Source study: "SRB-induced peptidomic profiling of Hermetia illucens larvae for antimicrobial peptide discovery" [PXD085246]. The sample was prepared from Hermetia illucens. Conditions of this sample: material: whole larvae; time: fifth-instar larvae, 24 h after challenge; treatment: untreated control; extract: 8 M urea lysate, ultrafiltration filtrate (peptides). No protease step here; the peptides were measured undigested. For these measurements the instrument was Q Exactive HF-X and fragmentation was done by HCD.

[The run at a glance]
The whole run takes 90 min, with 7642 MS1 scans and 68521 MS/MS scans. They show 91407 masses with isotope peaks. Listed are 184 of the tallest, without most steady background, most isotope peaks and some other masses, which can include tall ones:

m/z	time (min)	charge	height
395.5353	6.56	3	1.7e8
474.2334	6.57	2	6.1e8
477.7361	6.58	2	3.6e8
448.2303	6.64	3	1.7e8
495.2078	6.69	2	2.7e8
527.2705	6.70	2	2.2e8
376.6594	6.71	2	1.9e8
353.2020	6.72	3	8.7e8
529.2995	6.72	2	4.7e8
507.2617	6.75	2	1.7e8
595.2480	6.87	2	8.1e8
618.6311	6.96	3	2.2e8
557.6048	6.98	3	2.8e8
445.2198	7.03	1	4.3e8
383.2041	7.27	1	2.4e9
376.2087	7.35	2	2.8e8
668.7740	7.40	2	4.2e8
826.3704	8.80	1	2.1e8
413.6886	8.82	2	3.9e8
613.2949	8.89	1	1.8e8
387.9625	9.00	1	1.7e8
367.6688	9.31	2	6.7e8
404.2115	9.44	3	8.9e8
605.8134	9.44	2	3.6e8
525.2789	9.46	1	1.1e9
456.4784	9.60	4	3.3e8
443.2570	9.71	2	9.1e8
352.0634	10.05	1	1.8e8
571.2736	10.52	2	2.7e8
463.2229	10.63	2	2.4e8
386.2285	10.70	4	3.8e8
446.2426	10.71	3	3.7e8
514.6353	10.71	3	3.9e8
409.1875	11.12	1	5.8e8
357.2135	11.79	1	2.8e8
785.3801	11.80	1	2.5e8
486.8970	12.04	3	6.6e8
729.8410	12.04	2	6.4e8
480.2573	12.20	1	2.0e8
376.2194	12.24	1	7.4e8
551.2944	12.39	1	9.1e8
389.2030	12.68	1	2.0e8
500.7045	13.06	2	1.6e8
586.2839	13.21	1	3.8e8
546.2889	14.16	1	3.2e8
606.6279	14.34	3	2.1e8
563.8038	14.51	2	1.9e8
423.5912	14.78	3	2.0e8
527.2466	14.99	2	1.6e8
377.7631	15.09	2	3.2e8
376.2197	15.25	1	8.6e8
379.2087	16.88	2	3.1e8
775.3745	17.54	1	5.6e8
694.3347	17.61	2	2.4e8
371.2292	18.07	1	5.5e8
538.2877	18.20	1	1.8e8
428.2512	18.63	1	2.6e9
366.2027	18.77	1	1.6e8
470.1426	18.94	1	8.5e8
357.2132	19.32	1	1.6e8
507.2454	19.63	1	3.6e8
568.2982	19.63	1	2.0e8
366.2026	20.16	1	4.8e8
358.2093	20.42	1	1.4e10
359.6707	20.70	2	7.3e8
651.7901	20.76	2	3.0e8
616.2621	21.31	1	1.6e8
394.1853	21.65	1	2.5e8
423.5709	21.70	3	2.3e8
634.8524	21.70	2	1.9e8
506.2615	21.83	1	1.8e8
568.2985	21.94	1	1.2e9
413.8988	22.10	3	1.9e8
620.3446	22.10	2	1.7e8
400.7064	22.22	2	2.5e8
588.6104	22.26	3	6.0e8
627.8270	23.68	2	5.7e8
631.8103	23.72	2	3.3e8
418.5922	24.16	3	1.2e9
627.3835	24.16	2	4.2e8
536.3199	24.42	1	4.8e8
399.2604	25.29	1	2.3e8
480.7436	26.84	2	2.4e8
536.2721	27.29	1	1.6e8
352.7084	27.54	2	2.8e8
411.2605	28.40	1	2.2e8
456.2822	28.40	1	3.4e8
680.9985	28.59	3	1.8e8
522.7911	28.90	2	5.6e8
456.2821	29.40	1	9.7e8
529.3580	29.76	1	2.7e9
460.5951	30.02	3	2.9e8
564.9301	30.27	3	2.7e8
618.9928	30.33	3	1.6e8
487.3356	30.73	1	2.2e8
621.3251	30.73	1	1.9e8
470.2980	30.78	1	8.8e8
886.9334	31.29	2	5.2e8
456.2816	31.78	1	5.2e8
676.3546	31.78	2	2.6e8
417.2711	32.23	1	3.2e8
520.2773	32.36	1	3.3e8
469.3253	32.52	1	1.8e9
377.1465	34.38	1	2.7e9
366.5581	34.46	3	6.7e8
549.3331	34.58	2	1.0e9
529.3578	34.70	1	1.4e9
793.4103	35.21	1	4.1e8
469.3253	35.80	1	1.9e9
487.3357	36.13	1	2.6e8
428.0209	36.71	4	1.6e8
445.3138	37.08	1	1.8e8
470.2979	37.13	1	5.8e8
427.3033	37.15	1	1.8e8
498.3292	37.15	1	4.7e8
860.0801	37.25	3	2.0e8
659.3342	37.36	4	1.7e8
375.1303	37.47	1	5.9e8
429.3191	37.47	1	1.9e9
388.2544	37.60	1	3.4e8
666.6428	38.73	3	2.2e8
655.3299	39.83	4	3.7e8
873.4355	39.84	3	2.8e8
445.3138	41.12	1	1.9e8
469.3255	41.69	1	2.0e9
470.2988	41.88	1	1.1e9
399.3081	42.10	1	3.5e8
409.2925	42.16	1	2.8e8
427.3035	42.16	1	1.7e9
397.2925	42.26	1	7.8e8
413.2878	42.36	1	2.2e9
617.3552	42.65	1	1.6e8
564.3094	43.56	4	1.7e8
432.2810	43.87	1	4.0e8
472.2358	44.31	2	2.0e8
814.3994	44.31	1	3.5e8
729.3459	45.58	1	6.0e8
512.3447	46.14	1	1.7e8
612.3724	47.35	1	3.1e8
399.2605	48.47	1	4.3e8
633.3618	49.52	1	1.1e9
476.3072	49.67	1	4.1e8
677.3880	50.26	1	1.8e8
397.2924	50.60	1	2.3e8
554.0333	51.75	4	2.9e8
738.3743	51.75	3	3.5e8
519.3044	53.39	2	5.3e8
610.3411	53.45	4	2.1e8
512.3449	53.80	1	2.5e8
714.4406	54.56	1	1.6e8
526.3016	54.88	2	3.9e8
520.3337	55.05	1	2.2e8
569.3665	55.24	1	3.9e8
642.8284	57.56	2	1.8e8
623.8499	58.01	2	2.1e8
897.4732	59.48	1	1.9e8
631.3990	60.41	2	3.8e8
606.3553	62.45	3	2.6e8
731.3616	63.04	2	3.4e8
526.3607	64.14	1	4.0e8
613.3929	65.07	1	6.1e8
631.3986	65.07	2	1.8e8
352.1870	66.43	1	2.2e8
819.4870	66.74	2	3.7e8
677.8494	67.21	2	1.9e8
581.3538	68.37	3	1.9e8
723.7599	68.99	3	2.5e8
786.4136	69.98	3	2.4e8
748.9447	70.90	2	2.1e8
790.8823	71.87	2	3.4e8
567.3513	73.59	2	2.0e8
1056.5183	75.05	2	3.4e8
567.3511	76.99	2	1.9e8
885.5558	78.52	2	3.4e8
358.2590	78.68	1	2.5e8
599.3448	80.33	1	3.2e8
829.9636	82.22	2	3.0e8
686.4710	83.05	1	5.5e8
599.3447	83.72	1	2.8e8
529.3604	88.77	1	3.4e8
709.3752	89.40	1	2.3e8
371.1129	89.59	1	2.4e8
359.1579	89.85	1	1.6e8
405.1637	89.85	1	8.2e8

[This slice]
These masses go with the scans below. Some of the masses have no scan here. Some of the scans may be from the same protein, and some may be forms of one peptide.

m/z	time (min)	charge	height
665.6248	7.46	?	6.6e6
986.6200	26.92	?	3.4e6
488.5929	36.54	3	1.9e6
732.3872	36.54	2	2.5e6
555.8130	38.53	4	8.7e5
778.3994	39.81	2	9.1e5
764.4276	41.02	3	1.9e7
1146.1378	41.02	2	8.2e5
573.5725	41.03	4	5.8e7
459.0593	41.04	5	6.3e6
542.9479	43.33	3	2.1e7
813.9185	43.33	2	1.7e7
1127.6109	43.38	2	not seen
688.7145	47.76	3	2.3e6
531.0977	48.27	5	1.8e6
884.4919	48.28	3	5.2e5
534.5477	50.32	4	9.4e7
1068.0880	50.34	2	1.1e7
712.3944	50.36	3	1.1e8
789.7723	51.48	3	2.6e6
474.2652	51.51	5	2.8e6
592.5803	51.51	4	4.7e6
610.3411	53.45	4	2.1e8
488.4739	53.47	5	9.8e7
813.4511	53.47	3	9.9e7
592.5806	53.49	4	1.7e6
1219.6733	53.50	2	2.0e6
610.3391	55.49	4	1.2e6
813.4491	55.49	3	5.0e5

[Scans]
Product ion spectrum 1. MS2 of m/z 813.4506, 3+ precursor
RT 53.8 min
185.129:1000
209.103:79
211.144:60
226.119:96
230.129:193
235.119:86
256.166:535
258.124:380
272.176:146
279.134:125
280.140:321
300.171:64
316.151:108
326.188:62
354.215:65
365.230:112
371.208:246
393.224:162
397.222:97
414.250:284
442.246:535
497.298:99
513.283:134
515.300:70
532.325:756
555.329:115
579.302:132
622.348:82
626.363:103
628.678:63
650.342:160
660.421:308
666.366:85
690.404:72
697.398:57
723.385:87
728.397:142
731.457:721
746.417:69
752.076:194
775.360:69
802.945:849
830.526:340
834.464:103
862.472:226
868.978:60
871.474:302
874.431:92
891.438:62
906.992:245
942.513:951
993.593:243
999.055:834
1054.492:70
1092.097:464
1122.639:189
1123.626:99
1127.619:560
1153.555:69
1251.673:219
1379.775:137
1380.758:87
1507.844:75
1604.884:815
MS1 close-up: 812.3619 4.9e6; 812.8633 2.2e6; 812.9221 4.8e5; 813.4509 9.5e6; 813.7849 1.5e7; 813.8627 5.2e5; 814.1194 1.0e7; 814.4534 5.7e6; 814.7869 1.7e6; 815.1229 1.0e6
Ions assigned: 532.325 (y4); 660.421 (y5); 731.457 (y6); 830.526 (y7); 993.593 (y8); 497.298 (y8++); 1122.639 (y9); 1251.673 (y10); 1379.775 (y11); 1507.844 (y12); 1604.884 (y13); 802.945 (y13++); 871.474 (y14++); 906.992 (y15++); 942.513 (y16++); 999.055 (y17++); 1092.097 (y18++); 728.397 (y18+++); 1127.619 (y19++); 752.076 (y19+++); 185.129 (b2); 256.166 (b3); 442.246 (b4); 555.329 (b5); 626.363 (b6); 697.398 (b7); 834.464 (b8); 723.385 (b13++); 515.300 (y4-NH3); 862.472 (y14-H2O++); 650.342 (b12-NH3++); 414.250 (a4); 209.103 (int AH); 211.144 (int PL); 226.119 (int PQ); 230.129 (int AW-CO); 235.119 (int HP); 258.124 (int AW); 272.176 (int WI-CO); 280.140 (int AAH); 300.171 (int WI); 354.215 (int PQK); 371.208 (int LAW); 393.224 (int IAAH); 775.360 (int PQKEEY)
Proposed peptide: ALAWIAAHPQKEEYVAKPLRF (confidence 0.99)
From: Pupal cuticle protein Edg-78E (HERILL_LOCUS13156, A0A7R8V1D0)

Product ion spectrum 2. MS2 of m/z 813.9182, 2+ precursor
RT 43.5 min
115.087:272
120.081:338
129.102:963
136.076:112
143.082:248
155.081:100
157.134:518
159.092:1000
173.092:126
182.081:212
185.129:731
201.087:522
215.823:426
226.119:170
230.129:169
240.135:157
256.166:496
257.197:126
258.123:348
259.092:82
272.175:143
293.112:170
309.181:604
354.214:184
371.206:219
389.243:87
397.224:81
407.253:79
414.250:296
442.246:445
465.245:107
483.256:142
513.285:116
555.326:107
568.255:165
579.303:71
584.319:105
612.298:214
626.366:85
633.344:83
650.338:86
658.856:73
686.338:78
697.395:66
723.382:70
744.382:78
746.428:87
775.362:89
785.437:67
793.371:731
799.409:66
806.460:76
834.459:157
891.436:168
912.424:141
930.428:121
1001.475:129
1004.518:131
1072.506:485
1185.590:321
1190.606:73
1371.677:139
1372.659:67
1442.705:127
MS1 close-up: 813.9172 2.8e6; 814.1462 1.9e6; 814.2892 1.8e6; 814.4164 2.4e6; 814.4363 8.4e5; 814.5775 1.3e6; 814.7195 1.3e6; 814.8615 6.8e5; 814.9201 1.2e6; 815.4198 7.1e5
Against scan 1, the neutral mass is about 811.51 Da lighter. The peaks in common include that scan's b2, b3, b4, b5, b6, b7, b8 and b13++. Shifted by that mass, divided by the ion's charge: that scan's y8 to 182.081 (y1 here), y11 to 568.255 (y4 here), y13 to 793.371 (y6 here), y18++ to 686.338 (y11++ here).
Ions assigned: 182.081 (y1); 568.255 (y4); 793.371 (y6); 930.428 (y7); 1001.475 (y8); 1072.506 (y9); 1185.590 (y10); 1371.677 (y11); 686.338 (y11++); 1442.705 (y12); 185.129 (b2); 256.166 (b3); 442.246 (b4); 555.326 (b5); 626.366 (b6); 697.395 (b7); 834.459 (b8); 658.856 (b12++); 723.382 (b13++); 293.112 (y2-H2O); 775.362 (y6-H2O); 912.424 (y7-H2O); 650.338 (b12-NH3++); 157.134 (a2); 414.250 (a4); 115.087 (int AA-CO); 143.082 (int AA); 226.119 (int PQ); 230.129 (int AW-CO); 258.123 (int AW); 259.092 (int EE); 354.214 (int PQK); 371.206 (int LAW); 483.256 (int PQKE); 612.298 (int PQKEE); 136.076 (imm Y); 159.092 (imm W)
Proposed peptide: ALAWIAAHPQKEEY (confidence 0.99)
From: Pupal cuticle protein Edg-78E (HERILL_LOCUS13156, A0A7R8V1D0)

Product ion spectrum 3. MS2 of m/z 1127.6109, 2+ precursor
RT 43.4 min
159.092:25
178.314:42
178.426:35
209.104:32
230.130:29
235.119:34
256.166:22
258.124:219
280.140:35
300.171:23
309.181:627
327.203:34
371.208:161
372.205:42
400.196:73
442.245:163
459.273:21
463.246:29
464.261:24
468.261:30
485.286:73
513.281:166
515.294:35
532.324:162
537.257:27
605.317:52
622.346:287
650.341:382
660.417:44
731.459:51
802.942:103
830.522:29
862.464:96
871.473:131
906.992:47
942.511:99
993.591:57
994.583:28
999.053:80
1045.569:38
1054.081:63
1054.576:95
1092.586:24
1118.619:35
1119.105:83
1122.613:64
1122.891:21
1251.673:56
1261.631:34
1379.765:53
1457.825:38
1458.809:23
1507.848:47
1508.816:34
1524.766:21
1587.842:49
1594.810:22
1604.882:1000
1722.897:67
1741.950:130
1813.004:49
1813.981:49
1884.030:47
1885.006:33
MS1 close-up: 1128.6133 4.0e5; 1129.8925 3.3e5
Compared with scan 1, this peptide measures about 184.12 Da lighter. The peaks in common include that scan's y10, y11, y13, y13++, y14++, y15++, y16++ and y17++. Shifted by that mass: scan 1's b4 to 258.124 (b2 here), b5 to 371.208 (b3 here), b6 to 442.245 (b4 here), b7 to 513.281 (b5 here), b8 to 650.341 (b6 here).
Ions assigned: 532.324 (y4); 660.417 (y5); 731.459 (y6); 830.522 (y7); 993.591 (y8); 1251.673 (y10); 1379.765 (y11); 1604.882 (y13); 802.942 (y13++); 1741.950 (y14); 871.473 (y14++); 906.992 (y15++); 1884.030 (y16); 942.511 (y16++); 999.053 (y17++); 258.124 (b2); 371.208 (b3); 442.245 (b4); 513.281 (b5); 650.341 (b6); 1261.631 (b11); 1594.810 (b14); 1722.897 (b15); 515.294 (y4-NH3); 1587.842 (y13-NH3); 862.464 (y14-H2O++); 230.130 (a2); 485.286 (a5); 622.346 (a6); 1119.105 (p-NH3++); 209.104 (int AH); 235.119 (int HP); 256.166 (int IAA); 280.140 (int AAH); 300.171 (int WI); 159.092 (imm W)
Proposed peptide: AWIAAHPQKEEYVAKPLRF (confidence 0.99)
From: Pupal cuticle protein Edg-78E (HERILL_LOCUS13156, A0A7R8V1D0)

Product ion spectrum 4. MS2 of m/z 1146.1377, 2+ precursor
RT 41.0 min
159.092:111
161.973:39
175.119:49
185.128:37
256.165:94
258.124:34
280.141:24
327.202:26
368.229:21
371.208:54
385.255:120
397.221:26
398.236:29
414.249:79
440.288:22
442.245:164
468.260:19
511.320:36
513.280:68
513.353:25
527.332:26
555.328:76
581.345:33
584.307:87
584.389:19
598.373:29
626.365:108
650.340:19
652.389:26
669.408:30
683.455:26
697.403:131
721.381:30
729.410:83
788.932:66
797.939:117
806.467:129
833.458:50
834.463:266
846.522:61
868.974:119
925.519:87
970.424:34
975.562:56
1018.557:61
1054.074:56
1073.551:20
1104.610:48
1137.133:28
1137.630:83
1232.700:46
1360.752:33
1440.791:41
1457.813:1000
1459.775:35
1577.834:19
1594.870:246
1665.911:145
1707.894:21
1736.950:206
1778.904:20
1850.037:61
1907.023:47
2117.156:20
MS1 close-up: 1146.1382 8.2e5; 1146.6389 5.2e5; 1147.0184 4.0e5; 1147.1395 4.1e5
Compared with scan 1, the neutral mass is about 147.07 Da lighter. Shared peaks include that scan's b2, b3, b4, b5, b6, b7 and b8. Shifted by that mass: that scan's y4 to 385.255 (y3 here), y5 to 513.353 (y4 here), y6 to 584.389 (y5 here), y7 to 683.455 (y6 here), y8 to 846.522 (y7 here).
Ions assigned: 175.119 (y1); 385.255 (y3); 513.353 (y4); 584.389 (y5); 683.455 (y6); 846.522 (y7); 975.562 (y8); 1104.610 (y9); 1232.700 (y10); 1360.752 (y11); 1457.813 (y12); 729.410 (y12++); 1594.870 (y13); 797.939 (y13++); 1665.911 (y14); 833.458 (y14++); 1736.950 (y15); 868.974 (y15++); 1850.037 (y16); 925.519 (y16++); 1018.557 (y17++); 1054.074 (y18++); 185.128 (b2); 256.165 (b3); 442.245 (b4); 555.328 (b5); 626.365 (b6); 697.403 (b7); 834.463 (b8); 1707.894 (b15); 1907.023 (b17); 2117.156 (b19); 368.229 (y3-NH3); 1440.791 (y12-NH3); 1577.834 (y13-NH3); 788.932 (y13-H2O++); 650.340 (b12-NH3++); 414.249 (a4); 527.332 (a5); 598.373 (a6); 669.408 (a7); 806.467 (a8); 1137.133 (p-H2O++); 1137.630 (p-NH3++); 258.124 (int AW); 280.141 (int AAH); 371.208 (int LAW); 159.092 (imm W)
Proposed peptide: ALAWIAAHPQKEEYVAKPLR (confidence 0.99)
From: Pupal cuticle protein Edg-78E (HERILL_LOCUS13156, A0A7R8V1D0)

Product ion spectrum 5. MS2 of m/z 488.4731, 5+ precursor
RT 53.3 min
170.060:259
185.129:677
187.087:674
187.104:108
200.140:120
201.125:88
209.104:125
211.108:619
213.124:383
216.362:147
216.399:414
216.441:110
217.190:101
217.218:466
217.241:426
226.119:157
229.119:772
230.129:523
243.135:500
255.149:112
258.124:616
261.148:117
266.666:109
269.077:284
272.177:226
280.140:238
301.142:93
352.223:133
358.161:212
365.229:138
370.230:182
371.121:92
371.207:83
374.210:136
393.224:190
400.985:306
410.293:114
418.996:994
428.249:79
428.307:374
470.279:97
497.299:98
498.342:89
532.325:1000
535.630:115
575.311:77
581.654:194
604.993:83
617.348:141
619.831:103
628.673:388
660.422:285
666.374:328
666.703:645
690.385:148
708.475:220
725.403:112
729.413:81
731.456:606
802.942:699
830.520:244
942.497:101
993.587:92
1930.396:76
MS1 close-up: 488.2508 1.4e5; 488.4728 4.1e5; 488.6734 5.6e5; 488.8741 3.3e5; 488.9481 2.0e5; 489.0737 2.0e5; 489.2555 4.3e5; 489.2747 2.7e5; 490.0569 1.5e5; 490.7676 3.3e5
Same neutral mass as scan 1, in a different charge state. The peaks in common include scan 1's y4, y5, y6, y7, y8, y8++, y13++ and y16++.
Ions assigned: 532.325 (y4); 266.666 (y4++); 660.422 (y5); 731.456 (y6); 830.520 (y7); 993.587 (y8); 497.299 (y8++); 690.385 (y11++); 802.942 (y13++); 535.630 (y13+++); 604.993 (y15+++); 942.497 (y16++); 628.673 (y16+++); 666.374 (y17+++); 185.129 (b2); 280.140 (int AAH); 371.207 (int LAW); 393.224 (int IAAH); 666.703 (y17+++ isotope)
Proposed peptide: ALAWIAAHPQKEEYVAKPLRF (confidence 0.99)
From: Pupal cuticle protein Edg-78E (HERILL_LOCUS13156, A0A7R8V1D0)

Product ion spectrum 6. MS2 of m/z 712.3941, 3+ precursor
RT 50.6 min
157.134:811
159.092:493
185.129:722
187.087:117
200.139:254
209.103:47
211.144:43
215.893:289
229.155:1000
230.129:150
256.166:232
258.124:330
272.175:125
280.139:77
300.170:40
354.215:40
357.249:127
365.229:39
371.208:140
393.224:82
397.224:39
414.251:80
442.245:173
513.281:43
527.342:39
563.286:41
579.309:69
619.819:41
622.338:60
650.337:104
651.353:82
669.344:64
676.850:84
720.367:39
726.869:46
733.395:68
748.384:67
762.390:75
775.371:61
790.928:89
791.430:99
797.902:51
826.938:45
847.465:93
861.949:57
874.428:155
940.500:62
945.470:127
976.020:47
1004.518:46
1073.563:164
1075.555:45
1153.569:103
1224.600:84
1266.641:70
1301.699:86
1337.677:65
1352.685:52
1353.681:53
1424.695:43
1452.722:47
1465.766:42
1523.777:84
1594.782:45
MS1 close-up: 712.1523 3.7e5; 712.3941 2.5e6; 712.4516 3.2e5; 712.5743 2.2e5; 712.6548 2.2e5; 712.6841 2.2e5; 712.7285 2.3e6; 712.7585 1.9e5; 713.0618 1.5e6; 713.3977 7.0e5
Against scan 4, this peptide measures about 156.10 Da lighter. Shared peaks include that scan's b2, b3 and b4. Moved by the same mass, divided by the ion's charge: scan 4's y3 to 229.155 (y2 here), y4 to 357.249 (y3 here), y12 to 1301.699 (y11 here), y12++ to 651.353 (y11++ here), y15++ to 790.928 (y14++ here).
Ions assigned: 229.155 (y2); 357.249 (y3); 1301.699 (y11); 651.353 (y11++); 790.928 (y14++); 847.465 (y15++); 940.500 (y16++); 976.020 (y17++); 185.129 (b2); 256.166 (b3); 442.245 (b4); 211.144 (y2-H2O); 650.337 (b12-NH3++); 157.134 (a2); 414.251 (a4); 200.139 (int AK); 209.103 (int AH); 230.129 (int AW-CO); 258.124 (int AW); 272.175 (int WI-CO); 280.139 (int AAH); 300.170 (int WI); 354.215 (int PQK); 371.208 (int LAW); 393.224 (int IAAH); 159.092 (imm W); 791.430 (y14++ isotope)
Proposed peptide: ALAWIAAHPQKEEYVAKPL (confidence 0.90)
From: Pupal cuticle protein Edg-78E (HERILL_LOCUS13156, A0A7R8V1D0)

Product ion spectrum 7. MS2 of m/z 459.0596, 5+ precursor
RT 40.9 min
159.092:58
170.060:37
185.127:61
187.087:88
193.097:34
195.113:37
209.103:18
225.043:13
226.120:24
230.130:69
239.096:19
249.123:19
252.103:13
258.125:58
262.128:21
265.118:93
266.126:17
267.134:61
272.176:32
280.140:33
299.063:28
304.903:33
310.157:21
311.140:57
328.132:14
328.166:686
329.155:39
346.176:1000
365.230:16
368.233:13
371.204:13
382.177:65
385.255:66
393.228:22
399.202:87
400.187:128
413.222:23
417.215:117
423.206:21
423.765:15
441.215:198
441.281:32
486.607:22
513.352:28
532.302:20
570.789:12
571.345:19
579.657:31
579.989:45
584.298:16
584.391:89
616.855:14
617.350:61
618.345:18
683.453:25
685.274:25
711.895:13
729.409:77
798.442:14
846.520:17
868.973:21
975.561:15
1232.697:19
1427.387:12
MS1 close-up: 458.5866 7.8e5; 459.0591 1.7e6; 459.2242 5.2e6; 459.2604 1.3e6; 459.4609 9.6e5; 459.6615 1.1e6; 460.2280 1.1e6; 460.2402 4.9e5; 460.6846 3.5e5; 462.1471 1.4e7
Same neutral mass as scan 4, at another charge and at about the same time. Shared peaks include scan 4's y4, y5, y6, y7, y8, y10, y12++ and y15++.
Ions assigned: 385.255 (y3); 513.352 (y4); 584.391 (y5); 683.453 (y6); 846.520 (y7); 423.765 (y7++); 975.561 (y8); 1232.697 (y10); 616.855 (y10++); 729.409 (y12++); 486.607 (y12+++); 532.302 (y13+++); 868.973 (y15++); 579.657 (y15+++); 617.350 (y16+++); 185.127 (b2); 368.233 (y3-NH3); 159.092 (imm W); 579.989 (y15+++ isotope)
Proposed peptide: ALAWIAAHPQKEEYVAKPLR (confidence 0.99)
From: Pupal cuticle protein Edg-78E (HERILL_LOCUS13156, A0A7R8V1D0)

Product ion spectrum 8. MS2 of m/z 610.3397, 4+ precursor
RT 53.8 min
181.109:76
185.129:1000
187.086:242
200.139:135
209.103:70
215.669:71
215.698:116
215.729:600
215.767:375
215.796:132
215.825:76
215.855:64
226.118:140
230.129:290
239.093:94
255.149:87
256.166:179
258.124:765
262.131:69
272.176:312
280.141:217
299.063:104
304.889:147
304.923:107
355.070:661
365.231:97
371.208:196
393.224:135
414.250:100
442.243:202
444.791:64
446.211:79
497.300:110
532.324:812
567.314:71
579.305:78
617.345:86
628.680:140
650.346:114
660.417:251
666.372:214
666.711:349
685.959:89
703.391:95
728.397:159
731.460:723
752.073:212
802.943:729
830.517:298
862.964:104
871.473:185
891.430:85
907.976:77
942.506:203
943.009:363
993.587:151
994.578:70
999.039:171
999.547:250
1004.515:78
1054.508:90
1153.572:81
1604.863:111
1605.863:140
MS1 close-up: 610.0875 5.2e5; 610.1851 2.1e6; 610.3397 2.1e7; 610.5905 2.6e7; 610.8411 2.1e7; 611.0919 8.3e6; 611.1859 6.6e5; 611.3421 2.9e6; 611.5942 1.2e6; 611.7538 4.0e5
The same neutral mass as scan 1, in a different charge state and at about the same time. Shared peaks include that scan's y8++, y13, y13++, y14++, y16++, y17++, y18+++ and y19+++.
Ions assigned: 532.324 (y4); 660.417 (y5); 731.460 (y6); 830.517 (y7); 993.587 (y8); 497.300 (y8++); 1604.863 (y13); 802.943 (y13++); 871.473 (y14++); 942.506 (y16++); 628.680 (y16+++); 999.039 (y17++); 666.372 (y17+++); 728.397 (y18+++); 752.073 (y19+++); 185.129 (b2); 256.166 (b3); 442.243 (b4); 617.345 (y10-H2O++); 862.964 (y14-NH3++); 650.346 (b12-NH3++); 414.250 (a4); 181.109 (int AH-CO); 200.139 (int AK); 209.103 (int AH); 226.118 (int PQ); 230.129 (int AW-CO); 258.124 (int AW); 280.141 (int AAH); 371.208 (int LAW); 393.224 (int IAAH); 666.711 (y17+++ isotope); 943.009 (y16++ isotope); 999.547 (y17++ isotope); 1605.863 (y13 isotope)
Proposed peptide: ALAWIAAHPQKEEYVAKPLRF (confidence 0.99)
From: Pupal cuticle protein Edg-78E (HERILL_LOCUS13156, A0A7R8V1D0)

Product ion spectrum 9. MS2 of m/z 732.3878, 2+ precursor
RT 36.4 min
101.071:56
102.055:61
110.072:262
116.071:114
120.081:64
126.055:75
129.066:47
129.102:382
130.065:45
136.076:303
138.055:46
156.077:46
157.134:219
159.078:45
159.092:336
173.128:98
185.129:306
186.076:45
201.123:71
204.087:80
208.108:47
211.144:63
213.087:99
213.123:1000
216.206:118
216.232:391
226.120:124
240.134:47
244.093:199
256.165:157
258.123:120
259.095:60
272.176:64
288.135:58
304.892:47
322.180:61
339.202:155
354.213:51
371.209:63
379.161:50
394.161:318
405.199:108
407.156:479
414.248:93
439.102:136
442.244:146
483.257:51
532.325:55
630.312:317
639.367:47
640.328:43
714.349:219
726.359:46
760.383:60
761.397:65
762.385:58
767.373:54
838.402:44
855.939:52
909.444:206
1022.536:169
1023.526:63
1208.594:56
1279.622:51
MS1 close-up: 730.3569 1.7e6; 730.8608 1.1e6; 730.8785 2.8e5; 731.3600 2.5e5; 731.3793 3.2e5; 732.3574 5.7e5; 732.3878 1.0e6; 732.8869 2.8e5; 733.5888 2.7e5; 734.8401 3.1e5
Relative to scan 2, this peptide measures about 163.06 Da lighter. Shared peaks include that scan's b2, b3 and b4. Moved by the same mass: that scan's y4 to 405.199 (y3 here), y6 to 630.312 (y5 here), y7 to 767.373 (y6 here), y8 to 838.402 (y7 here), y9 to 909.444 (y8 here).
Ions assigned: 405.199 (y3); 630.312 (y5); 767.373 (y6); 838.402 (y7); 909.444 (y8); 1022.536 (y9); 1208.594 (y10); 1279.622 (y11); 640.328 (y11++); 185.129 (b2); 256.165 (b3); 442.244 (b4); 259.095 (y2-H2O); 157.134 (a2); 414.248 (a4); 354.213 (int PQK); 371.209 (int LAW); 483.257 (int PQKE); 101.071 (imm Q); 102.055 (imm E); 110.072 (imm H); 159.092 (imm W)
Proposed peptide: ALAWIAAHPQKEE (confidence 0.99)
From: Pupal cuticle protein Edg-78E (HERILL_LOCUS13156, A0A7R8V1D0)

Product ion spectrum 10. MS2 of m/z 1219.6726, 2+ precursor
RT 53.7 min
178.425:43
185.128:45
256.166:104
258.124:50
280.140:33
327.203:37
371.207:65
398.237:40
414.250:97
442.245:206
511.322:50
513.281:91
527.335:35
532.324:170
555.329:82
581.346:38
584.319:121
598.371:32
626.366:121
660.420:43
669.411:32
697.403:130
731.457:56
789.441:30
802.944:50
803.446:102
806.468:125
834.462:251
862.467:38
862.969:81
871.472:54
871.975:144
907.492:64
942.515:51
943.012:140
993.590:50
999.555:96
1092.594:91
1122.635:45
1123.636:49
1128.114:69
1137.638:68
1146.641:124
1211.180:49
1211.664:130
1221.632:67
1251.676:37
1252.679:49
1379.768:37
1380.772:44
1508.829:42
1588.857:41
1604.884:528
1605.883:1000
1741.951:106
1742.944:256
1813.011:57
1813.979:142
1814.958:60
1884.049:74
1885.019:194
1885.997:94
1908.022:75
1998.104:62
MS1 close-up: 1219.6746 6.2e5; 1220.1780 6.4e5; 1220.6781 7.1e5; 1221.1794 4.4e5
Same neutral mass as scan 1, at another charge and at about the same time. Recurring here: scan 1's y8, y9, y10, y11, y13, y13++, y14++ and y16++.
Ions assigned: 532.324 (y4); 660.420 (y5); 731.457 (y6); 993.590 (y8); 1122.635 (y9); 1251.676 (y10); 1379.768 (y11); 1604.884 (y13); 802.944 (y13++); 1741.951 (y14); 871.472 (y14++); 942.515 (y16++); 185.128 (b2); 256.166 (b3); 442.245 (b4); 555.329 (b5); 626.366 (b6); 697.403 (b7); 834.462 (b8); 862.467 (y14-H2O++); 414.250 (a4); 527.335 (a5); 598.371 (a6); 669.411 (a7); 806.468 (a8); 280.140 (int AAH); 371.207 (int LAW); 1123.636 (y9 isotope); 1252.679 (y10 isotope); 1380.772 (y11 isotope); 1605.883 (y13 isotope)
Proposed peptide: ALAWIAAHPQKEEYVAKPLRF (confidence 0.99)
From: Pupal cuticle protein Edg-78E (HERILL_LOCUS13156, A0A7R8V1D0)

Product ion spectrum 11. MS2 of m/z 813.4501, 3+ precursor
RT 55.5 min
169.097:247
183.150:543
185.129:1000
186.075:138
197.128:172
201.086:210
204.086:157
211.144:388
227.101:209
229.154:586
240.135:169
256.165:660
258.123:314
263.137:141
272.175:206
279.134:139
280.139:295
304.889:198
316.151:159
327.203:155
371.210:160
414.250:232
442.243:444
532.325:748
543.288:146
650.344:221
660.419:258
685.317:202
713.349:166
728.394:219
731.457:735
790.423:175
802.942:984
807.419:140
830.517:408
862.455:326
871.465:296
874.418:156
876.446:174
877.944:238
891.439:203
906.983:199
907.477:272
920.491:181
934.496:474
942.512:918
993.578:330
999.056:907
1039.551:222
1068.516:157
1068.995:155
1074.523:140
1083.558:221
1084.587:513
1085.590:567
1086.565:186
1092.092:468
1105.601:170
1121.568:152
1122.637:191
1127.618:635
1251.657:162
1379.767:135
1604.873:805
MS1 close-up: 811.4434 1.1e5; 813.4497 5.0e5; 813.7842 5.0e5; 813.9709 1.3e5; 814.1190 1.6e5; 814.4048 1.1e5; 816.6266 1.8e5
Same neutral mass as scan 5, in a different charge state, but 2 min later. Shared peaks include that scan's b2, y4, y5, y6, y7, y8, y13++ and y16++.
Ions assigned: 532.325 (y4); 660.419 (y5); 731.457 (y6); 830.517 (y7); 993.578 (y8); 1122.637 (y9); 1251.657 (y10); 1379.767 (y11); 1604.873 (y13); 802.942 (y13++); 871.465 (y14++); 906.983 (y15++); 942.512 (y16++); 999.056 (y17++); 1092.092 (y18++); 728.394 (y18+++); 1127.618 (y19++); 185.129 (b2); 256.165 (b3); 442.243 (b4); 1105.601 (y9-NH3); 862.455 (y14-H2O++); 1083.558 (y18-NH3++); 650.344 (b12-NH3++); 414.250 (a4); 183.150 (int PL-CO); 211.144 (int PL); 258.123 (int AW); 263.137 (int YV); 280.139 (int AAH); 371.210 (int LAW); 907.477 (y15++ isotope)
Proposed peptide: ALAWIAAHPQKEEYVAKPLRF (confidence 0.99)
From: Pupal cuticle protein Edg-78E (HERILL_LOCUS13156, A0A7R8V1D0)

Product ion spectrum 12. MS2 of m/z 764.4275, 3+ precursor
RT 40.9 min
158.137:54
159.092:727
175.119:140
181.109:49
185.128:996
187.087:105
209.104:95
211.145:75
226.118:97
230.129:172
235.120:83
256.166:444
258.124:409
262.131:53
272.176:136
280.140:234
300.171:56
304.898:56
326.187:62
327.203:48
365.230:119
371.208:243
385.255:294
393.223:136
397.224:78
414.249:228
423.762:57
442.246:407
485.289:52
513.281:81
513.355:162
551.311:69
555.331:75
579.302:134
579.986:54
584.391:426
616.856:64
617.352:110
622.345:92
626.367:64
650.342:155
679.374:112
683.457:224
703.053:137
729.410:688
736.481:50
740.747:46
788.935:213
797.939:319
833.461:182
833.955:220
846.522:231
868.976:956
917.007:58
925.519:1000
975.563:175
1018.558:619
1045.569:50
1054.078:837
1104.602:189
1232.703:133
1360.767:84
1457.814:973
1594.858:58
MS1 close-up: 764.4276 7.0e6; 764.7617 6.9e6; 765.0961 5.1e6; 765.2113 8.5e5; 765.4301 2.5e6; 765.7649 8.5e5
The same neutral mass as scan 4, at another charge and at about the same time. Shared peaks include scan 4's y12, y12++, y13++, y14++, y15++, y16++, y17++ and y18++.
Ions assigned: 175.119 (y1); 385.255 (y3); 513.355 (y4); 584.391 (y5); 683.457 (y6); 846.522 (y7); 423.762 (y7++); 975.563 (y8); 1104.602 (y9); 1232.703 (y10); 616.856 (y10++); 1360.767 (y11); 1457.814 (y12); 729.410 (y12++); 797.939 (y13++); 833.461 (y14++); 868.976 (y15++); 925.519 (y16++); 1018.558 (y17++); 679.374 (y17+++); 1054.078 (y18++); 703.053 (y18+++); 740.747 (y19+++); 185.128 (b2); 256.166 (b3); 442.246 (b4); 555.331 (b5); 626.367 (b6); 788.935 (y13-H2O++); 917.007 (y16-NH3++); 1045.569 (y18-NH3++); 650.342 (b12-NH3++); 414.249 (a4); 181.109 (int AH-CO); 209.104 (int AH); 211.145 (int PL); 226.118 (int PQ); 230.129 (int AW-CO); 235.120 (int HP); 258.124 (int AW); 272.176 (int WI-CO); 280.140 (int AAH); 300.171 (int WI); 371.208 (int LAW); 393.223 (int IAAH); 159.092 (imm W); 833.955 (y14++ isotope)
Proposed peptide: ALAWIAAHPQKEEYVAKPLR (confidence 0.99)
From: Pupal cuticle protein Edg-78E (HERILL_LOCUS13156, A0A7R8V1D0)

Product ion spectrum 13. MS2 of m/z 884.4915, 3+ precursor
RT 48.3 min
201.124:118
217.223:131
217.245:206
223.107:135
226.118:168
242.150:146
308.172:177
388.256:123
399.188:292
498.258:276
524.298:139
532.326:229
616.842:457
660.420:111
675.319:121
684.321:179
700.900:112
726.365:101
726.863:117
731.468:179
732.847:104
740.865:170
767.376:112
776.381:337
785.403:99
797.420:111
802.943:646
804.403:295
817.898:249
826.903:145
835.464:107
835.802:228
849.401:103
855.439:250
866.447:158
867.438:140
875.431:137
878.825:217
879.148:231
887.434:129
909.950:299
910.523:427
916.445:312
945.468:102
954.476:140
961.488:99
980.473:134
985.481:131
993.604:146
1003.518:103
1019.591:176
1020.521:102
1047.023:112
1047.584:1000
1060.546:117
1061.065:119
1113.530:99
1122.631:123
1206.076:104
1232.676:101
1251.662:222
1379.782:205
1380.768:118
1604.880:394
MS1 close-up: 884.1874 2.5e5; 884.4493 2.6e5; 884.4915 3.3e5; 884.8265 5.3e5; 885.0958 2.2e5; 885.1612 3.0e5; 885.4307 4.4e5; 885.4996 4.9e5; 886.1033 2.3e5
Relative to scan 10, this peptide measures about 213.12 Da heavier. Recurring here: that scan's y5, y6, y8, y9, y10, y11, y13 and y13++. Moved by the same mass: scan 10's b7 to 910.523 (b9 here), b8 to 1047.584 (b10 here).
Ions assigned: 532.326 (y4); 660.420 (y5); 731.468 (y6); 993.604 (y8); 1122.631 (y9); 1251.662 (y10); 1379.782 (y11); 1604.880 (y13); 802.943 (y13++); 910.523 (b9); 1047.584 (b10); 524.298 (b10++); 700.900 (b13++); 1019.591 (a10); 878.825 (p-NH3+++)
Proposed peptide: GRALAWIAAHPQKEEYVAKPLRF (confidence 0.90)
From: Pupal cuticle protein Edg-78E (HERILL_LOCUS13156, A0A7R8V1D0)

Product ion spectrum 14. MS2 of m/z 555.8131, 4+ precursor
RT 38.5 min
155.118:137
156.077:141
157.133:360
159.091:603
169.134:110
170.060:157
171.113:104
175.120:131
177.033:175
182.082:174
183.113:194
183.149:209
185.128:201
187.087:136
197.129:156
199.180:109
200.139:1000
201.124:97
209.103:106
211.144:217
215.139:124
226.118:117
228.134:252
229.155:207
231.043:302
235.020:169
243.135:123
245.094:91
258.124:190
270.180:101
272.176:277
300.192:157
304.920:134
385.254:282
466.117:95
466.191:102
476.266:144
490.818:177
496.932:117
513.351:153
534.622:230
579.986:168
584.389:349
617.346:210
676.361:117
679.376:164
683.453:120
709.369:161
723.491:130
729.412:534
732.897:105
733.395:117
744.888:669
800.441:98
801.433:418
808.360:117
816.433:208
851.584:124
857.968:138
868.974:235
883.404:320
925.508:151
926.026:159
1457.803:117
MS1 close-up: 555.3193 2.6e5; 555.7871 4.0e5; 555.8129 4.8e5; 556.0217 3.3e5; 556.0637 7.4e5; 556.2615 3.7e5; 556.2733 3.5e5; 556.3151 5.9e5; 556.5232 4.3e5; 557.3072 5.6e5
Relative to scan 12, this peptide measures about 71.04 Da lighter. Shared peaks include that scan's y4, y5, y6, y12, y12++, y15++, y16++ and y17+++. Moved by the same mass: scan 12's b3 to 185.128 (b2 here).
Ions assigned: 175.120 (y1); 385.254 (y3); 513.351 (y4); 584.389 (y5); 683.453 (y6); 1457.803 (y12); 729.412 (y12++); 868.974 (y15++); 925.508 (y16++); 617.346 (y16+++); 679.376 (y17+++); 185.128 (b2); 157.133 (a2); 159.091 (imm W)
Proposed peptide: LAWIAAHPQKEEYVAKPLR (confidence 0.99)
From: Pupal cuticle protein Edg-78E (HERILL_LOCUS13156, A0A7R8V1D0)

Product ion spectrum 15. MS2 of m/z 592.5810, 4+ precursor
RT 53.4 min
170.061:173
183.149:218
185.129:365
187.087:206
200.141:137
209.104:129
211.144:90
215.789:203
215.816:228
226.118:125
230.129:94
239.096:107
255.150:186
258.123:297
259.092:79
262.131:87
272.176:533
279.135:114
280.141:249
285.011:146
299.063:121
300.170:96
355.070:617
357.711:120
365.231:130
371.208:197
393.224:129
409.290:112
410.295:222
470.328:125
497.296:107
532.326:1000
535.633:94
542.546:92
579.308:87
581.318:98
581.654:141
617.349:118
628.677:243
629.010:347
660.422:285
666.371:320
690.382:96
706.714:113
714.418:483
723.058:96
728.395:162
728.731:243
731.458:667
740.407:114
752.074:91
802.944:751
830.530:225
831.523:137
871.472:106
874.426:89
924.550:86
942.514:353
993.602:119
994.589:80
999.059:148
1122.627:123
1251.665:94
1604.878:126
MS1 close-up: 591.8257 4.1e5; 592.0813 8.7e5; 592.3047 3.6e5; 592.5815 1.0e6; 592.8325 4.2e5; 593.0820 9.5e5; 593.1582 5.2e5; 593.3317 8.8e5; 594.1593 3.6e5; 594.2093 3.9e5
Against scan 11, the neutral mass is about 71.03 Da lighter. The peaks in common include scan 11's y9, y10, y13, y13++, y14++, y16++, y17++ and y18+++. Shifted by that mass: that scan's b3 to 185.129 (b2 here), b4 to 371.208 (b3 here).
Ions assigned: 532.326 (y4); 660.422 (y5); 731.458 (y6); 830.530 (y7); 993.602 (y8); 497.296 (y8++); 1122.627 (y9); 1251.665 (y10); 690.382 (y11++); 1604.878 (y13); 802.944 (y13++); 535.633 (y13+++); 871.472 (y14++); 581.318 (y14+++); 942.514 (y16++); 628.677 (y16+++); 999.059 (y17++); 666.371 (y17+++); 728.395 (y18+++); 752.074 (y19+++); 185.129 (b2); 371.208 (b3); 183.149 (int PL-CO); 200.141 (int AK); 209.104 (int AH); 211.144 (int PL); 226.118 (int PQ); 230.129 (int AW-CO); 258.123 (int AW); 259.092 (int EE); 272.176 (int WI-CO); 280.141 (int AAH); 300.170 (int WI); 393.224 (int IAAH); 581.654 (y14+++ isotope); 629.010 (y16+++ isotope); 728.731 (y18+++ isotope)
Proposed peptide: LAWIAAHPQKEEYVAKPLRF (confidence 0.99)
From: Pupal cuticle protein Edg-78E (HERILL_LOCUS13156, A0A7R8V1D0)

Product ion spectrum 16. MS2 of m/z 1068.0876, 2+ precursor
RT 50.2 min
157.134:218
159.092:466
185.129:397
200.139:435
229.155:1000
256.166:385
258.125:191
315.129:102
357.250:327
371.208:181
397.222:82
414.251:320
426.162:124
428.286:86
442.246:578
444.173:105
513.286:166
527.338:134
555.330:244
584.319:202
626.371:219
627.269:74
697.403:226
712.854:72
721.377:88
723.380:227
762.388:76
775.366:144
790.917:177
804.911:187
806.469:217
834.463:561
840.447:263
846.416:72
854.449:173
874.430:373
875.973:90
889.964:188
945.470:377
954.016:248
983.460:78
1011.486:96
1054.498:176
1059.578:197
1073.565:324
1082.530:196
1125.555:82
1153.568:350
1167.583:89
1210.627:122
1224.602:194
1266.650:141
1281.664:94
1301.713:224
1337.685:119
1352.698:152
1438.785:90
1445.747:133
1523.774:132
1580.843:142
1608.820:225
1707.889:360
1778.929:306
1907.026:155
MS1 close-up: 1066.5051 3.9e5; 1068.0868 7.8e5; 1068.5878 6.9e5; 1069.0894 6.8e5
Same neutral mass as scan 6, in a different charge state and at about the same time. Shared peaks include scan 6's b2, b3, b4, y2, y3 and y11.
Ions assigned: 229.155 (y2); 357.250 (y3); 428.286 (y4); 1301.713 (y11); 1580.843 (y14); 185.129 (b2); 256.166 (b3); 442.246 (b4); 555.330 (b5); 626.371 (b6); 697.403 (b7); 834.463 (b8); 1059.578 (b10); 1445.747 (b13); 723.380 (b13++); 1608.820 (b14); 804.911 (b14++); 1707.889 (b15); 854.449 (b15++); 1778.929 (b16); 889.964 (b16++); 1907.026 (b17); 954.016 (b17++); 157.134 (a2); 414.251 (a4); 527.338 (a5); 806.469 (a8); 200.139 (int AK); 258.125 (int AW); 371.208 (int LAW); 775.366 (int PQKEEY); 159.092 (imm W)
Proposed peptide: ALAWIAAHPQKEEYVAKPL (confidence 0.99)
From: Pupal cuticle protein Edg-78E (HERILL_LOCUS13156, A0A7R8V1D0)

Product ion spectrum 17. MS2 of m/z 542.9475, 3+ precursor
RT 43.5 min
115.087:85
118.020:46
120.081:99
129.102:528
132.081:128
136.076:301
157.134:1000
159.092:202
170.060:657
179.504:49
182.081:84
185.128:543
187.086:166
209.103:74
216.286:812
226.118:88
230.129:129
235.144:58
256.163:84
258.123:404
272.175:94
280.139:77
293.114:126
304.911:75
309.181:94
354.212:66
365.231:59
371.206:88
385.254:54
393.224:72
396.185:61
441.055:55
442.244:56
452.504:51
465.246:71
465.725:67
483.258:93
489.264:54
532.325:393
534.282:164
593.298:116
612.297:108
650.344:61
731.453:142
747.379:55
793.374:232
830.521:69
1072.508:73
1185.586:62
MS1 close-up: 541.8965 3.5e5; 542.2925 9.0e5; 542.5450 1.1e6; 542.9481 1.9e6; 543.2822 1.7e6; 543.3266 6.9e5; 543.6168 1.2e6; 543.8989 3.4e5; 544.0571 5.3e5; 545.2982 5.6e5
The same neutral mass as scan 2, at another charge and at about the same time. Shared peaks include scan 2's b2, b3, b4, y1, y6, y9 and y10.
Ions assigned: 182.081 (y1); 793.374 (y6); 465.725 (y7++); 1072.508 (y9); 1185.586 (y10); 593.298 (y10++); 185.128 (b2); 256.163 (b3); 442.244 (b4); 293.114 (y2-H2O); 650.344 (b12-NH3++); 157.134 (a2); 280.139 (int AAH); 354.212 (int PQK); 371.206 (int LAW); 393.224 (int IAAH); 483.258 (int PQKE); 612.297 (int PQKEE); 136.076 (imm Y); 159.092 (imm W)
Proposed peptide: ALAWIAAHPQKEEY (confidence 0.99)
From: Pupal cuticle protein Edg-78E (HERILL_LOCUS13156, A0A7R8V1D0)

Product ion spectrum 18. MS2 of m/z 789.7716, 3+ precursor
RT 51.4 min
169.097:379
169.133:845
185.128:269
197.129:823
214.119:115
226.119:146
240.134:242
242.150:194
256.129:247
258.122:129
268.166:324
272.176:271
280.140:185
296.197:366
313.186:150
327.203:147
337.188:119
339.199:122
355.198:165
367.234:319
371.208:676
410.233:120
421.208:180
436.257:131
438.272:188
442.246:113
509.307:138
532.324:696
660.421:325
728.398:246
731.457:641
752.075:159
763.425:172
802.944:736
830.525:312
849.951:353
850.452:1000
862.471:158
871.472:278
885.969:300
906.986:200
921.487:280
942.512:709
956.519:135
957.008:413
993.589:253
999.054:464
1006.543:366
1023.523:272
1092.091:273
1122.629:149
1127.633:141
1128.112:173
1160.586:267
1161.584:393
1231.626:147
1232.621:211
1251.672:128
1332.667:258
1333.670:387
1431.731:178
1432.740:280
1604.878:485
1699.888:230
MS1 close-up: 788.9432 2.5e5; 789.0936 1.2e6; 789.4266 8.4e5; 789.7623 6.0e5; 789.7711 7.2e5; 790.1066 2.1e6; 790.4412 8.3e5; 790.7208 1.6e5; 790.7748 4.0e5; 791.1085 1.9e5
Same neutral mass as scan 15, in a different charge state, but 2 min earlier. Shared peaks include scan 15's y10, y13, y13++, y14++, y16++, y17++, y18+++ and y19+++.
Ions assigned: 532.324 (y4); 660.421 (y5); 731.457 (y6); 830.525 (y7); 993.589 (y8); 1122.629 (y9); 1251.672 (y10); 1604.878 (y13); 802.944 (y13++); 871.472 (y14++); 906.986 (y15++); 942.512 (y16++); 999.054 (y17++); 1092.091 (y18++); 728.398 (y18+++); 752.075 (y19+++); 185.128 (b2); 371.208 (b3); 763.425 (b7); 862.471 (y14-H2O++); 280.140 (int AAH); 442.246 (int AWIA)
Proposed peptide: LAWIAAHPQKEEYVAKPLRF (confidence 0.99)
From: Pupal cuticle protein Edg-78E (HERILL_LOCUS13156, A0A7R8V1D0)

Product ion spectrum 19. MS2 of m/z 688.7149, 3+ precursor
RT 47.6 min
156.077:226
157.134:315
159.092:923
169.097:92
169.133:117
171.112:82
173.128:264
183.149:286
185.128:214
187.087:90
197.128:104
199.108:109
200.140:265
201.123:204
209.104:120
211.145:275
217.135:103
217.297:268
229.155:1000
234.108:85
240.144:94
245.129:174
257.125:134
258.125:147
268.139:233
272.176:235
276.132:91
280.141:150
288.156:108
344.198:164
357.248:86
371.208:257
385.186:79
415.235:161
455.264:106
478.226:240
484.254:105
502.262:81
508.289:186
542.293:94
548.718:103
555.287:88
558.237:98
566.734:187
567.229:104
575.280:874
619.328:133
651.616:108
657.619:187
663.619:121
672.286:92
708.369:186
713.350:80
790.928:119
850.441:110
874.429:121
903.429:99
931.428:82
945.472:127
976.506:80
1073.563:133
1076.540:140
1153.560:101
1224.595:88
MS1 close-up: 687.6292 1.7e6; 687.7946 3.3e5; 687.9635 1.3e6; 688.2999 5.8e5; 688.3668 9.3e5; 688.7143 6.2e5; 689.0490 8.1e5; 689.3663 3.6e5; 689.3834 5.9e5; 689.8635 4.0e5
Compared with scan 6, this peptide measures about 71.04 Da lighter. Shared peaks include that scan's y2, y3 and y14++. Moved by the same mass: scan 6's b3 to 185.128 (b2 here), b4 to 371.208 (b3 here).
Ions assigned: 229.155 (y2); 357.248 (y3); 790.928 (y14++); 185.128 (b2); 371.208 (b3); 211.145 (y2-H2O); 157.134 (a2); 280.141 (int AAH); 159.092 (imm W)
Proposed peptide: LAWIAAHPQKEEYVAKPL (confidence 0.90)
From: Pupal cuticle protein Edg-78E (HERILL_LOCUS13156, A0A7R8V1D0)

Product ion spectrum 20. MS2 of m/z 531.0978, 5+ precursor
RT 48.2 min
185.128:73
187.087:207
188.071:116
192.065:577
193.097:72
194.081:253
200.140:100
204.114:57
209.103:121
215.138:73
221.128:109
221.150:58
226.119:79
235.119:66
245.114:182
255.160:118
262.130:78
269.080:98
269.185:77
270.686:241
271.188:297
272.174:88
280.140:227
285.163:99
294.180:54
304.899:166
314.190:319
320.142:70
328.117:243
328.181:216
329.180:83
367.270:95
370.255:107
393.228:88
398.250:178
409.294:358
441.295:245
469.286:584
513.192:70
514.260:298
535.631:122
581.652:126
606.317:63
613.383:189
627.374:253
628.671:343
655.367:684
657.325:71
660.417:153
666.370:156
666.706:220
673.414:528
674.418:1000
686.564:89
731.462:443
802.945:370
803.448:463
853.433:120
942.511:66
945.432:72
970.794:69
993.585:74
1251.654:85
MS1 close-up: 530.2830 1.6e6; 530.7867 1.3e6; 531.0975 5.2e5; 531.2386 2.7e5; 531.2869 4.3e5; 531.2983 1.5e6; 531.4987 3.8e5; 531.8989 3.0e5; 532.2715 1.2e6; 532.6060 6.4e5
The same neutral mass as scan 13, at another charge and at about the same time. Shared peaks include scan 13's y5, y6, y8, y10 and y13++.
Ions assigned: 660.417 (y5); 731.462 (y6); 993.585 (y8); 1251.654 (y10); 802.945 (y13++); 535.631 (y13+++); 942.511 (y16++); 628.671 (y16+++); 666.370 (y17+++); 285.163 (b3); 398.250 (b4); 469.286 (b5); 655.367 (b6); 328.181 (b6++); 370.255 (a4); 441.295 (a5); 627.374 (a6); 280.140 (int AAH); 666.706 (y17+++ isotope); 803.448 (y13++ isotope)
Proposed peptide: GRALAWIAAHPQKEEYVAKPLRF (confidence 0.90)
From: Pupal cuticle protein Edg-78E (HERILL_LOCUS13156, A0A7R8V1D0)

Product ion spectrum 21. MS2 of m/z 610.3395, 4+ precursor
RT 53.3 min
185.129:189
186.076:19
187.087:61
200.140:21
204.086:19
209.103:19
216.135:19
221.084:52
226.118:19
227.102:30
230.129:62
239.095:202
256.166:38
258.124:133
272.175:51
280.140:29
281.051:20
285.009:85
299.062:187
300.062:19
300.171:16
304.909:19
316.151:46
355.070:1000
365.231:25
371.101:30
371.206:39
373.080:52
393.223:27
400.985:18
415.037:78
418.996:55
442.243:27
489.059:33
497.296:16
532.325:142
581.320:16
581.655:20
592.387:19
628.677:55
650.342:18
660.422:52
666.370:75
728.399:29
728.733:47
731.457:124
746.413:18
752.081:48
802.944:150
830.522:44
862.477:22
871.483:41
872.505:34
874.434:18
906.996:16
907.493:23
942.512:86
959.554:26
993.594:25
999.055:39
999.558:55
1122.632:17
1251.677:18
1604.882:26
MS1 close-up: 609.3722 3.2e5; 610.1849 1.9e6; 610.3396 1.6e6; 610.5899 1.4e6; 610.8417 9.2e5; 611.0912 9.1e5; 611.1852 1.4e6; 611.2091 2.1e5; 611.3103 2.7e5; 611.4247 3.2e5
Same neutral mass as scan 5, at another charge and at about the same time. The peaks in common include that scan's y6, y7, y8, y8++, y13++, y16++, y16+++ and y17+++.
Ions assigned: 532.325 (y4); 660.422 (y5); 731.457 (y6); 830.522 (y7); 993.594 (y8); 497.296 (y8++); 1122.632 (y9); 1251.677 (y10); 1604.882 (y13); 802.944 (y13++); 871.483 (y14++); 581.320 (y14+++); 906.996 (y15++); 942.512 (y16++); 628.677 (y16+++); 999.055 (y17++); 666.370 (y17+++); 728.399 (y18+++); 752.081 (y19+++); 185.129 (b2); 256.166 (b3); 442.243 (b4); 862.477 (y14-H2O++); 650.342 (b12-NH3++); 280.140 (int AAH); 371.206 (int LAW); 393.223 (int IAAH); 581.655 (y14+++ isotope); 728.733 (y18+++ isotope); 907.493 (y15++ isotope); 999.558 (y17++ isotope)
Proposed peptide: ALAWIAAHPQKEEYVAKPLRF (confidence 0.99)
From: Pupal cuticle protein Edg-78E (HERILL_LOCUS13156, A0A7R8V1D0)

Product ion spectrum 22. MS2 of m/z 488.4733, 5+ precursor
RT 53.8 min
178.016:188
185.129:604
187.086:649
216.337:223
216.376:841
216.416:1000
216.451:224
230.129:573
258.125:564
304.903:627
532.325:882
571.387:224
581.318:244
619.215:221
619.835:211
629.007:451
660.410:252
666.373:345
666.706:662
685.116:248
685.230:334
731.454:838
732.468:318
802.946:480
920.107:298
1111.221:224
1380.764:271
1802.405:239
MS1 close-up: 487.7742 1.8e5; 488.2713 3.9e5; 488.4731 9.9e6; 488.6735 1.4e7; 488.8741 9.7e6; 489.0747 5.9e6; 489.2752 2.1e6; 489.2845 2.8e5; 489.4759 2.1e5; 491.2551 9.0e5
Same neutral mass as scan 1, in a different charge state and at about the same time. Recurring here: that scan's b2, y4, y6 and y13++.
Ions assigned: 532.325 (y4); 731.454 (y6); 802.946 (y13++); 581.318 (y14+++); 666.373 (y17+++); 185.129 (b2); 666.706 (y17+++ isotope)
Proposed peptide: ALAWIAAHPQKEEYVAKPLRF (confidence 0.90)
From: Pupal cuticle protein Edg-78E (HERILL_LOCUS13156, A0A7R8V1D0)

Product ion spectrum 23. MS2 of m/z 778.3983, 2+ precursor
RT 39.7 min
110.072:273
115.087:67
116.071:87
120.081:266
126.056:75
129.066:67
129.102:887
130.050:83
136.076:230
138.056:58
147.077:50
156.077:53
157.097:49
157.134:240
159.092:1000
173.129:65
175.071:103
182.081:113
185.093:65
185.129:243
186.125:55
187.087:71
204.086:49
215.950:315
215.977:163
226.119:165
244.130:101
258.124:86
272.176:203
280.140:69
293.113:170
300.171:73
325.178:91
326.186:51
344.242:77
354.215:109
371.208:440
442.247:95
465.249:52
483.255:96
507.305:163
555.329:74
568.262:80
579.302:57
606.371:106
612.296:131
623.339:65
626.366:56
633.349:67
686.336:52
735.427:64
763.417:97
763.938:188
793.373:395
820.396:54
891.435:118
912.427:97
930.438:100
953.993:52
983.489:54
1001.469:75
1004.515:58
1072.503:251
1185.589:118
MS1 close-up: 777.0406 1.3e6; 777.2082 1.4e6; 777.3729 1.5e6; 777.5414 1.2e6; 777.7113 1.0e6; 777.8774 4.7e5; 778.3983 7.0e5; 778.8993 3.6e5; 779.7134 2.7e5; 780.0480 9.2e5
Relative to scan 17, this peptide measures about 71.04 Da lighter. Recurring here: that scan's y1, y6, y9 and y10. Moved by the same mass: scan 17's b3 to 185.129 (b2 here), b4 to 371.208 (b3 here).
Ions assigned: 182.081 (y1); 568.262 (y4); 793.373 (y6); 930.438 (y7); 1001.469 (y8); 1072.503 (y9); 1185.589 (y10); 686.336 (y11++); 185.129 (b2); 371.208 (b3); 555.329 (b5); 626.366 (b6); 623.339 (b11++); 293.113 (y2-H2O); 912.427 (y7-H2O); 157.134 (a2); 226.119 (int PQ); 258.124 (int AW); 272.176 (int WI-CO); 280.140 (int AAH); 300.171 (int WI); 354.215 (int PQK); 442.247 (int AWIA); 483.255 (int PQKE); 612.296 (int PQKEE); 110.072 (imm H); 136.076 (imm Y); 159.092 (imm W)
Proposed peptide: LAWIAAHPQKEEY (confidence 0.99)
From: Pupal cuticle protein Edg-78E (HERILL_LOCUS13156, A0A7R8V1D0)

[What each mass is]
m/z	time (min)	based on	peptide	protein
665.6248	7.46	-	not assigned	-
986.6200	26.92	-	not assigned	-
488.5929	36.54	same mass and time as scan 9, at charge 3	ALAWIAAHPQKEE	Pupal cuticle protein Edg-78E (A0A7R8V1D0)
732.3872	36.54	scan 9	ALAWIAAHPQKEE	Pupal cuticle protein Edg-78E (A0A7R8V1D0)
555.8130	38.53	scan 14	LAWIAAHPQKEEYVAKPLR	Pupal cuticle protein Edg-78E (A0A7R8V1D0)
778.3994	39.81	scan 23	LAWIAAHPQKEEY	Pupal cuticle protein Edg-78E (A0A7R8V1D0)
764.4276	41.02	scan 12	ALAWIAAHPQKEEYVAKPLR	Pupal cuticle protein Edg-78E (A0A7R8V1D0)
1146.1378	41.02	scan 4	ALAWIAAHPQKEEYVAKPLR	Pupal cuticle protein Edg-78E (A0A7R8V1D0)
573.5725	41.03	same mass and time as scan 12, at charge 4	ALAWIAAHPQKEEYVAKPLR	Pupal cuticle protein Edg-78E (A0A7R8V1D0)
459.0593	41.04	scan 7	ALAWIAAHPQKEEYVAKPLR	Pupal cuticle protein Edg-78E (A0A7R8V1D0)
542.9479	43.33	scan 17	ALAWIAAHPQKEEY	Pupal cuticle protein Edg-78E (A0A7R8V1D0)
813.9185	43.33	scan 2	ALAWIAAHPQKEEY	Pupal cuticle protein Edg-78E (A0A7R8V1D0)
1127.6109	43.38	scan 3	AWIAAHPQKEEYVAKPLRF	Pupal cuticle protein Edg-78E (A0A7R8V1D0)
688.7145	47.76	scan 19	LAWIAAHPQKEEYVAKPL	Pupal cuticle protein Edg-78E (A0A7R8V1D0)
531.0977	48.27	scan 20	GRALAWIAAHPQKEEYVAKPLRF	Pupal cuticle protein Edg-78E (A0A7R8V1D0)
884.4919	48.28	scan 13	GRALAWIAAHPQKEEYVAKPLRF	Pupal cuticle protein Edg-78E (A0A7R8V1D0)
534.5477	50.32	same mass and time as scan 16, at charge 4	ALAWIAAHPQKEEYVAKPL	Pupal cuticle protein Edg-78E (A0A7R8V1D0)
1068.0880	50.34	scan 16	ALAWIAAHPQKEEYVAKPL	Pupal cuticle protein Edg-78E (A0A7R8V1D0)
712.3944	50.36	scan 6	ALAWIAAHPQKEEYVAKPL	Pupal cuticle protein Edg-78E (A0A7R8V1D0)
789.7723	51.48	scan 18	LAWIAAHPQKEEYVAKPLRF	Pupal cuticle protein Edg-78E (A0A7R8V1D0)
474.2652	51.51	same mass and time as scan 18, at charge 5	LAWIAAHPQKEEYVAKPLRF	Pupal cuticle protein Edg-78E (A0A7R8V1D0)
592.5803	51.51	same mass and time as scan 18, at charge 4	LAWIAAHPQKEEYVAKPLRF	Pupal cuticle protein Edg-78E (A0A7R8V1D0)
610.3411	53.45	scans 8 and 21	ALAWIAAHPQKEEYVAKPLRF	Pupal cuticle protein Edg-78E (A0A7R8V1D0)
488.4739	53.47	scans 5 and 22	ALAWIAAHPQKEEYVAKPLRF	Pupal cuticle protein Edg-78E (A0A7R8V1D0)
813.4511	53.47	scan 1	ALAWIAAHPQKEEYVAKPLRF	Pupal cuticle protein Edg-78E (A0A7R8V1D0)
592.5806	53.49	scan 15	LAWIAAHPQKEEYVAKPLRF	Pupal cuticle protein Edg-78E (A0A7R8V1D0)
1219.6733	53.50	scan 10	ALAWIAAHPQKEEYVAKPLRF	Pupal cuticle protein Edg-78E (A0A7R8V1D0)
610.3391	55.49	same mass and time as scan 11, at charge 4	ALAWIAAHPQKEEYVAKPLRF	Pupal cuticle protein Edg-78E (A0A7R8V1D0)
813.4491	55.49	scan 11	ALAWIAAHPQKEEYVAKPLRF	Pupal cuticle protein Edg-78E (A0A7R8V1D0)

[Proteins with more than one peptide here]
- Scans 1, 2, 3, 4, 5, 6, 7, 8, 9, 10, 11, 12, 13, 14, 15, 16, 17, 18, 19, 20, 21, 22 and 23: 11 peptides of Pupal cuticle protein Edg-78E (HERILL_LOCUS13156, A0A7R8V1D0). These scans cover residues 109-131 of its 131 residues.